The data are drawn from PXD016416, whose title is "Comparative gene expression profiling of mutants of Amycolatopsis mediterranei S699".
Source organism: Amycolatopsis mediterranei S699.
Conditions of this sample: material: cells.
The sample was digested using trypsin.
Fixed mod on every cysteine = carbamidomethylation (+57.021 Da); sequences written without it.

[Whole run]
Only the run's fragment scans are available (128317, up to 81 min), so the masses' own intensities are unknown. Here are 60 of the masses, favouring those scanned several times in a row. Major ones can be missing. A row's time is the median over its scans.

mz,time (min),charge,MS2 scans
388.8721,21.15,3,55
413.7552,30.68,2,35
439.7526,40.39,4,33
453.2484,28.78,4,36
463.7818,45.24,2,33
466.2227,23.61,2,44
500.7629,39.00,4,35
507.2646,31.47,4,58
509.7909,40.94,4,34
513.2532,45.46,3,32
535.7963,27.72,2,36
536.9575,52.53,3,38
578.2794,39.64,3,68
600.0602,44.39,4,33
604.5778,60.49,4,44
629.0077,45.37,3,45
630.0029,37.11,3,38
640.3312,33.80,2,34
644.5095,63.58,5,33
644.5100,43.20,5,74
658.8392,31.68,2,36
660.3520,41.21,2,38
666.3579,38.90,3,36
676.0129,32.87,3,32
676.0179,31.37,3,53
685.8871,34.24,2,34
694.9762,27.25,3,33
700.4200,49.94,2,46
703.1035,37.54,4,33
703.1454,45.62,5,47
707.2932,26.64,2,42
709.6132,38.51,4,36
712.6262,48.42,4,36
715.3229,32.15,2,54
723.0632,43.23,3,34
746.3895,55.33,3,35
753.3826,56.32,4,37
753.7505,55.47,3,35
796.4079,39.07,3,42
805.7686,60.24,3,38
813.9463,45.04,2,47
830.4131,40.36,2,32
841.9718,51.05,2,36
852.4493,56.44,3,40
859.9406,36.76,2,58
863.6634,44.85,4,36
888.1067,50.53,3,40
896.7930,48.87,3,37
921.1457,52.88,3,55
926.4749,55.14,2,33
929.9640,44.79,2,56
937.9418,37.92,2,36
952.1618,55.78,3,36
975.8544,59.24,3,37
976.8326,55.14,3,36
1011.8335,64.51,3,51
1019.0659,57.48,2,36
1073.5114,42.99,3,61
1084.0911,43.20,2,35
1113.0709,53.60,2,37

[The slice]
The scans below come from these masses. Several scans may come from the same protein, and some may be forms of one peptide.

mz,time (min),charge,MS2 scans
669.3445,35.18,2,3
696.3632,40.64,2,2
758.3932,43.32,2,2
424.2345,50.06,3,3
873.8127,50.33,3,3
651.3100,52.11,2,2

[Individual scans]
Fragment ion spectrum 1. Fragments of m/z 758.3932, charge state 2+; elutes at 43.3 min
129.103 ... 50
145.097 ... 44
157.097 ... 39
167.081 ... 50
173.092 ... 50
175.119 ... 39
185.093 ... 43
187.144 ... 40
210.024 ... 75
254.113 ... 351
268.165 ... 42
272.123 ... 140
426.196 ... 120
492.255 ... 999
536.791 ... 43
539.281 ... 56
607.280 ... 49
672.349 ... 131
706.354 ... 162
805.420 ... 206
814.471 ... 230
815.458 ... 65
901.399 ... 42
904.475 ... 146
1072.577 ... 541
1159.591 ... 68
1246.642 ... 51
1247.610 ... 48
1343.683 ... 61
What it could be: {"ATPSSPAVVVDPGYR": "confident"}
From: Beta-lactamase class B (RAM_45375, A0A9R0P7A0)
Fragment ions: {"492.26": "y4+", "1072.58": "y10+", "254.11": "internal-PSS-H2O", "805.42": "y7+", "706.35": "y6+", "904.48": "y8+", "272.12": "internal-PSS", "672.35": "y13++", "426.20": "b5-H2O+", "1159.59": "y11+", "1343.68": "y13+", "539.28": "internal-PSSPAV", "1246.64": "y12+", "173.09": "b2+", "167.08": "internal-PS-H2O", "607.28": "y5+", "145.10": "a2+", "185.09": "internal-PS", "536.79": "y10++", "268.17": "internal-PAV", "157.10": "internal-PS-CO", "175.12": "y1+"}

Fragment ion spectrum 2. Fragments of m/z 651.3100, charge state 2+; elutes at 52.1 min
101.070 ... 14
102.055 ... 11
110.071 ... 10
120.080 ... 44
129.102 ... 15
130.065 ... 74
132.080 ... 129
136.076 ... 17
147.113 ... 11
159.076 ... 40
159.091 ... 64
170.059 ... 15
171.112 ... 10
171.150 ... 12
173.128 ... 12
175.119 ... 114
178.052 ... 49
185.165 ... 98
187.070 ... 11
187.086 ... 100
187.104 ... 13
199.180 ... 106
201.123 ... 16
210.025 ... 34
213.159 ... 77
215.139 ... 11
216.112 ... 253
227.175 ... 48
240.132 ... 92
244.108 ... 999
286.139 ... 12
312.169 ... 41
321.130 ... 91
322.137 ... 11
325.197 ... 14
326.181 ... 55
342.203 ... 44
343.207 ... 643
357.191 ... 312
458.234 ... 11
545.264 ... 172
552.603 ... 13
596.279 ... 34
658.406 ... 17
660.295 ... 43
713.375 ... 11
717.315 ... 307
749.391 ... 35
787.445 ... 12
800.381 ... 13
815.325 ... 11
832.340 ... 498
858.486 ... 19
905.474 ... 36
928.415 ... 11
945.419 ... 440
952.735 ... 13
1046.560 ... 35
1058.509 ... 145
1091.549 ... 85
What it could be: {"GWLLDGDSDPAR": "confident"}
From: Uncharacterized protein (RAM_16120, A0A9R0NW22)
Fragment ions: {"244.11": "b2+", "343.21": "y3+", "832.34": "y8+", "945.42": "y9+", "357.19": "b3+", "717.32": "y7+", "216.11": "a2+", "545.26": "y5+", "1058.51": "y10+", "175.12": "y1+", "199.18": "internal-LL-CO", "159.09": "imm(W)", "326.18": "y3-NH3+", "227.18": "internal-LL", "342.20": "internal-LLD", "660.30": "y6+", "325.20": "y3-H2O+", "286.14": "internal-LDG", "458.23": "y4+", "322.14": "y6-NH3++"}

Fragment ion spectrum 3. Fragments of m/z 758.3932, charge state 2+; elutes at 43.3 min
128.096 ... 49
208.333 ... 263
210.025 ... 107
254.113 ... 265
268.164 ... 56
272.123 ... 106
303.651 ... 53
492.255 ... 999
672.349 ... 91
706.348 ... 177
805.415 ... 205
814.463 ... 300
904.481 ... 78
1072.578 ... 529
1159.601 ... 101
Same precursor as scan 1 and at about the same time. Shared peaks include that scan's y4+, y6+, y7+, y8+, y10+, y11+ and y13++.
What it could be: {"ATPSSPAVVVDPGYR": "confident"}
From: Beta-lactamase class B (RAM_45375, A0A9R0P7A0)
Fragment ions: {"492.26": "y4+", "1072.58": "y10+", "254.11": "internal-PSS-H2O", "805.42": "y7+", "706.35": "y6+", "272.12": "internal-PSS", "1159.60": "y11+", "672.35": "y13++", "904.48": "y8+", "268.16": "internal-PAV"}

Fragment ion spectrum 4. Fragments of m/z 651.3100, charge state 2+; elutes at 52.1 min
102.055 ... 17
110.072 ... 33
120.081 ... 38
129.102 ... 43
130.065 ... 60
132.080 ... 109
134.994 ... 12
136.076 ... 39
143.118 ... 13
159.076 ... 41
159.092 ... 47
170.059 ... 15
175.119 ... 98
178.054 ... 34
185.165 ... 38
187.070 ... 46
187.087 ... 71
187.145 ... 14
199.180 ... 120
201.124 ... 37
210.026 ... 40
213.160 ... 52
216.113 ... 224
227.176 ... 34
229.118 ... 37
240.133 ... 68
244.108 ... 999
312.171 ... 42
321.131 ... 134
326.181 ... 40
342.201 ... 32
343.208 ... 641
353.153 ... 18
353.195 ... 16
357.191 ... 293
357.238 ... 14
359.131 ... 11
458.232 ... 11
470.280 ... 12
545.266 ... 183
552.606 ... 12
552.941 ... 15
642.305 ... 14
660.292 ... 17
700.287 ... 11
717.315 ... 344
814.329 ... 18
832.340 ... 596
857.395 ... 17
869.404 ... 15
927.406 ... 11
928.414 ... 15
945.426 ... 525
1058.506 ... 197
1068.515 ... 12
Same precursor as scan 2 and at about the same time. Recurring here: that scan's y3+, y4+, y5+, y6+, y7+, y8+, y9+ and y10+.
What it could be: {"GWLLDGDSDPAR": "confident"}
From: Uncharacterized protein (RAM_16120, A0A9R0NW22)
Fragment ions: {"244.11": "b2+", "343.21": "y3+", "832.34": "y8+", "945.43": "y9+", "717.32": "y7+", "357.19": "b3+", "216.11": "a2+", "1058.51": "y10+", "545.27": "y5+", "199.18": "internal-LL-CO", "175.12": "y1+", "159.09": "imm(W)", "326.18": "y3-NH3+", "201.12": "internal-LD-CO", "229.12": "internal-LD", "227.18": "internal-LL", "342.20": "internal-LLD", "814.33": "y8-H2O+", "660.29": "y6+", "642.31": "precursor-H2O++", "470.28": "b4+", "458.23": "y4+", "927.41": "y9-H2O+", "700.29": "y7-NH3+"}

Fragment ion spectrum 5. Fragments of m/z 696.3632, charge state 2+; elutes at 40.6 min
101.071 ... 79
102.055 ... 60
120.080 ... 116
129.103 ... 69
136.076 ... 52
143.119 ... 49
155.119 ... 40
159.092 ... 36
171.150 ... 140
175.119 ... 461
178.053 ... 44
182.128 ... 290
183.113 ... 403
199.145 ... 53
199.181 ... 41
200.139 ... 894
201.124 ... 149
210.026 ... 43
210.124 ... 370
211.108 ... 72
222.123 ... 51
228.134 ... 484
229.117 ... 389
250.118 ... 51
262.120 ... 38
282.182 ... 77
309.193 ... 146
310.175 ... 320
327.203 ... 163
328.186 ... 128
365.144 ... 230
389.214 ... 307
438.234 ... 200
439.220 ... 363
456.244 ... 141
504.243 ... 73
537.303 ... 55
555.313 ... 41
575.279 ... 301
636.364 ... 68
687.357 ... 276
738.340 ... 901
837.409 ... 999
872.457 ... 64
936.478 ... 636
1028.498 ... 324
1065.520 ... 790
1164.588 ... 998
What it could be: {"QVVEVVYADVDR": "confident"}
From: Beta-lactamase class B (RAM_45375, A0A9R0P7A0)
Fragment ions: {"837.41": "y7+", "1164.59": "y10+", "738.34": "y6+", "200.14": "a2+", "1065.52": "y9+", "936.48": "y8+", "228.13": "b2+", "175.12": "y1+", "229.12": "internal-VE", "210.12": "b2-H2O+", "439.22": "b4-NH3+", "310.18": "b3-NH3+", "389.21": "y3+", "575.28": "y5+", "687.36": "precursor-H2O++", "438.23": "b4-H2O+", "327.20": "b3+", "201.12": "internal-VE-CO", "309.19": "b3-H2O+", "456.24": "b4+", "171.15": "internal-VV-CO", "328.19": "internal-VVE", "101.07": "a1+", "504.24": "y4+", "211.11": "b2-NH3+", "102.06": "imm(E)", "537.30": "b5-H2O+", "199.15": "internal-VV", "136.08": "imm(Y)", "555.31": "b5+"}

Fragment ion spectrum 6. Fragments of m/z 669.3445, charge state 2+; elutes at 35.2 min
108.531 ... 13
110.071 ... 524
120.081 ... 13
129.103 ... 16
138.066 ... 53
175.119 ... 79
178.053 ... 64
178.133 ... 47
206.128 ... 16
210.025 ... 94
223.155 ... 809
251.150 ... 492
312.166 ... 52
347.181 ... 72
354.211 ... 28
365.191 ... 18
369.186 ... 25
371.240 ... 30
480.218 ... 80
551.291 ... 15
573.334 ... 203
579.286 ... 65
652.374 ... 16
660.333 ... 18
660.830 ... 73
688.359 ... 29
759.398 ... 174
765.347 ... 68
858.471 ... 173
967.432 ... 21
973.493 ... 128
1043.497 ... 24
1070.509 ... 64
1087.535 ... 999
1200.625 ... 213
What it could be: {"HINDVADTTPVR": "confident"}
From: Uncharacterized protein (RAM_16120, A0A9R0NW22)
Fragment ions: {"1087.54": "y10+", "223.16": "a2+", "110.07": "imm(H)", "251.15": "b2+", "1200.63": "y11+", "573.33": "y5+", "759.40": "y7+", "858.47": "y8+", "973.49": "y9+", "480.22": "b4+", "175.12": "y1+", "660.83": "precursor-NH3++", "347.18": "b3-H2O+", "765.35": "b7+", "579.29": "b5+", "1070.51": "y10-NH3+", "371.24": "y3+", "688.36": "y6+", "354.21": "y3-NH3+", "660.33": "precursor-H2O++", "365.19": "b3+", "551.29": "a5+"}

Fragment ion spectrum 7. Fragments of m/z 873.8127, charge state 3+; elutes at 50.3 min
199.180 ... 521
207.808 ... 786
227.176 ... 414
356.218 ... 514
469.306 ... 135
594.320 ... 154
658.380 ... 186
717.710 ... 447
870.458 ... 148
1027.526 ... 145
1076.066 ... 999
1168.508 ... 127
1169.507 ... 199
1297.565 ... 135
What it could be: {"LIELPPGTAGLPGHGPELPDLPTTAR": "tentative"}
From: Beta-lactamase class B (RAM_45375, A0A9R0P7A0), if the peptide is right
Fragment ions: {"1076.07": "y22++", "199.18": "a2+", "356.22": "b3+", "227.18": "b2+", "658.38": "y6+", "870.46": "y8+", "1027.53": "y21++", "469.31": "b4+"}

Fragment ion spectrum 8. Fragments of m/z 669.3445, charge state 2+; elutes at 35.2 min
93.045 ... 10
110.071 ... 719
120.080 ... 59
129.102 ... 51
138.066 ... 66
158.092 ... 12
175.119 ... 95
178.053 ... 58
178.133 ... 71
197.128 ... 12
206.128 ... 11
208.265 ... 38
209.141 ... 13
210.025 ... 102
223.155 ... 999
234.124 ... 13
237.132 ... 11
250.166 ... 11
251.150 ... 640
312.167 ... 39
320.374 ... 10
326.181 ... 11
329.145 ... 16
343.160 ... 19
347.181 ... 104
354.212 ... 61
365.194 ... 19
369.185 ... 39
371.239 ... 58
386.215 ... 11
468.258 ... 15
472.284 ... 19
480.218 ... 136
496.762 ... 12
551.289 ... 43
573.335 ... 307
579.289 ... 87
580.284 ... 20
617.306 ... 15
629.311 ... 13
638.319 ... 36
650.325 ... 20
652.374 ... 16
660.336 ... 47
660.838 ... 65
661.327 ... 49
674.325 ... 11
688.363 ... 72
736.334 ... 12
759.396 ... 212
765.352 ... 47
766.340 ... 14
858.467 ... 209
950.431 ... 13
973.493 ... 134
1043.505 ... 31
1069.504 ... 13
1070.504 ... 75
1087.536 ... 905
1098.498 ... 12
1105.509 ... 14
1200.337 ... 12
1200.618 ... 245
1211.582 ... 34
Same precursor as scan 6 and at about the same time. Recurring here: that scan's y3+, y5+, y6+, y7+, y8+, y9+, y10+ and y11+.
What it could be: {"HINDVADTTPVR": "confident"}
From: Uncharacterized protein (RAM_16120, A0A9R0NW22)
Fragment ions: {"223.16": "a2+", "1087.54": "y10+", "110.07": "imm(H)", "251.15": "b2+", "573.34": "y5+", "1200.62": "y11+", "759.40": "y7+", "858.47": "y8+", "480.22": "b4+", "973.49": "y9+", "347.18": "b3-H2O+", "175.12": "y1+", "579.29": "b5+", "1070.50": "y10-NH3+", "688.36": "y6+", "660.84": "precursor-H2O++ 13C", "354.21": "y3-NH3+", "371.24": "y3+", "660.34": "precursor-H2O++", "765.35": "b7+", "551.29": "a5+", "650.33": "b6+", "343.16": "internal-IND", "472.28": "y4+", "365.19": "b3+", "329.15": "internal-NDV", "197.13": "internal-PV", "158.09": "y1-NH3+"}

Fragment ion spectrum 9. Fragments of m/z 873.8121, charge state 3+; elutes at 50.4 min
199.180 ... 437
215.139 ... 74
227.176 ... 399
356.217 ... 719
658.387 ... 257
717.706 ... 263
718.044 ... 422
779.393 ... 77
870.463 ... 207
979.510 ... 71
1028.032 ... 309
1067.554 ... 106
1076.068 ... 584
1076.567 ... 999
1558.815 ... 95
What it could be: {"LIELPPGTAGLPGHGPELPDLPTTAR": "tentative"}
From: Beta-lactamase class B (RAM_45375, A0A9R0P7A0), if the peptide is right
Fragment ions: {"1076.57": "y22++ 13C", "356.22": "b3+", "1076.07": "y22++", "199.18": "a2+", "227.18": "b2+", "658.39": "y6+", "870.46": "y8+", "1067.55": "y22-NH3++", "779.39": "y15++"}

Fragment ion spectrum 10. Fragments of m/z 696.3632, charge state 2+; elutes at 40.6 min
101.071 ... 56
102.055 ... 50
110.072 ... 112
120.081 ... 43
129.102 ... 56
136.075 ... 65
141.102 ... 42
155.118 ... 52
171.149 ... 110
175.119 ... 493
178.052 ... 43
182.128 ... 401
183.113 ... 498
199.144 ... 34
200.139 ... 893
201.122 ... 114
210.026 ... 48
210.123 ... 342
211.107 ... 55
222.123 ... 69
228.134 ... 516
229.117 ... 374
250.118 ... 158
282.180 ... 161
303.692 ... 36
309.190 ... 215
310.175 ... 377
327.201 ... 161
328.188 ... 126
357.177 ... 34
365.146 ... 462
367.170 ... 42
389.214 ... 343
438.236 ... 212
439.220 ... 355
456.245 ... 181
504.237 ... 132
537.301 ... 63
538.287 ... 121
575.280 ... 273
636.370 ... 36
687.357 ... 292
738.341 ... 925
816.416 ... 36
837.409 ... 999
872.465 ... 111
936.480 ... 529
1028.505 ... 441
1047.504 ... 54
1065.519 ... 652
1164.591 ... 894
The same precursor as scan 5 and at about the same time. Shared peaks include that scan's y3+, y4+, y5+, y6+, y7+, y8+, y9+ and y10+.
What it could be: {"QVVEVVYADVDR": "confident"}
From: Beta-lactamase class B (RAM_45375, A0A9R0P7A0)
Fragment ions: {"837.41": "y7+", "738.34": "y6+", "1164.59": "y10+", "200.14": "a2+", "1065.52": "y9+", "936.48": "y8+", "228.13": "b2+", "175.12": "y1+", "310.18": "b3-NH3+", "229.12": "internal-VE", "439.22": "b4-NH3+", "389.21": "y3+", "210.12": "b2-H2O+", "687.36": "precursor-H2O++", "575.28": "y5+", "309.19": "b3-H2O+", "438.24": "b4-H2O+", "456.25": "b4+", "327.20": "b3+", "504.24": "y4+", "328.19": "internal-VVE", "538.29": "b5-NH3+", "201.12": "internal-VE-CO", "171.15": "internal-VV-CO", "136.08": "imm(Y)", "537.30": "b5-H2O+", "101.07": "a1+", "211.11": "b2-NH3+", "1047.50": "y9-H2O+", "102.06": "imm(E)", "636.37": "b6-H2O+", "199.14": "internal-VV"}

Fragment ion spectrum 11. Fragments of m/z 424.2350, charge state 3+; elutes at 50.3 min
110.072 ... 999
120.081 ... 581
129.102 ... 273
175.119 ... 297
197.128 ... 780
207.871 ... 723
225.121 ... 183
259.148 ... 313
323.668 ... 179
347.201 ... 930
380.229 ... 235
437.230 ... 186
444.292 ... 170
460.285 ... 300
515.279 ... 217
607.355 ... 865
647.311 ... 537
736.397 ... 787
What it could be: {"QLGVHEFLTAR": "confident"}
From: Uncharacterized protein (RAM_16120, A0A9R0NW22)
Fragment ions: {"110.07": "imm(H)", "347.20": "y3+", "607.36": "y5+", "736.40": "y6+", "120.08": "imm(F)", "647.31": "b6-NH3+", "259.15": "b5-H2O++", "460.29": "y4+", "175.12": "y1+", "380.23": "b4-H2O+", "515.28": "y9++", "437.23": "y7++", "225.12": "b2-NH3+", "323.67": "b6-H2O++"}

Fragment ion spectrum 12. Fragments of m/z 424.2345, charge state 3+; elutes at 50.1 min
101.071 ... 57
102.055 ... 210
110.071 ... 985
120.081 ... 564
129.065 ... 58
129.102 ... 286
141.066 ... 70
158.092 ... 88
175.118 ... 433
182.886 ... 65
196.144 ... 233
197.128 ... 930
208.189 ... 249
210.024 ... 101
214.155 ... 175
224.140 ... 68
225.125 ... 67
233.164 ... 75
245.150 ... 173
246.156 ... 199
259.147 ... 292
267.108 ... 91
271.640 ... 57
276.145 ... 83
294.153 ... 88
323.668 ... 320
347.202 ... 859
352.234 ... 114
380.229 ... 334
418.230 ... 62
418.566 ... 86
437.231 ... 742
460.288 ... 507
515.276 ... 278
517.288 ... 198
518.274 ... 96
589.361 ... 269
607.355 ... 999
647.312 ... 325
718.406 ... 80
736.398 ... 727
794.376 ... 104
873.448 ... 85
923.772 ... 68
Same precursor as scan 11 and at about the same time. Recurring here: scan 11's y1+, y3+, y4+, y5+, y6+, y7++ and y9++.
What it could be: {"QLGVHEFLTAR": "confident"}
From: Uncharacterized protein (RAM_16120, A0A9R0NW22)
Fragment ions: {"607.36": "y5+", "110.07": "imm(H)", "347.20": "y3+", "437.23": "y7++", "736.40": "y6+", "120.08": "imm(F)", "460.29": "y4+", "175.12": "y1+", "380.23": "b4-H2O+", "647.31": "b6-NH3+", "323.67": "b6-H2O++", "259.15": "b5-H2O++", "515.28": "y9++", "102.06": "imm(E)", "246.16": "y2+", "517.29": "b5-H2O+", "214.16": "a2+", "794.38": "b7-NH3+", "518.27": "b5-NH3+", "267.11": "internal-HE", "158.09": "y1-NH3+", "294.15": "internal-GVH", "418.57": "precursor-H2O+++ 13C", "873.45": "y7+", "224.14": "b2-H2O+", "225.13": "b2-NH3+", "418.23": "precursor-H2O+++", "101.07": "a1+"}

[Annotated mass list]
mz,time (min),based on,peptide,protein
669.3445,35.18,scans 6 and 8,HINDVADTTPVR,Uncharacterized protein (A0A9R0NW22)
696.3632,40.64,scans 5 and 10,QVVEVVYADVDR,Beta-lactamase class B (A0A9R0P7A0)
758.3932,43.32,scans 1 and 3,ATPSSPAVVVDPGYR,Beta-lactamase class B (A0A9R0P7A0)
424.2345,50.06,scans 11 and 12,QLGVHEFLTAR,Uncharacterized protein (A0A9R0NW22)
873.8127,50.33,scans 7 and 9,LIELPPGTAGLPGHGPELPDLPTTAR (uncertain),"Beta-lactamase class B (A0A9R0P7A0), if the peptide is right"
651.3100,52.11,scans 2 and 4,GWLLDGDSDPAR,Uncharacterized protein (A0A9R0NW22)

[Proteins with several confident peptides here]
- Scans 1, 3, 5 and 10: 2 peptides of Beta-lactamase class B (RAM_45375, A0A9R0P7A0). These scans cover residues 39-53 and 222-233 of its 256 residues. Scans 7 and 9 may belong here too.
- Scans 2, 4, 6, 8, 11 and 12: 3 peptides of Uncharacterized protein (RAM_16120, A0A9R0NW22). These scans cover residues 11-33 and 54-65 of its 146 residues.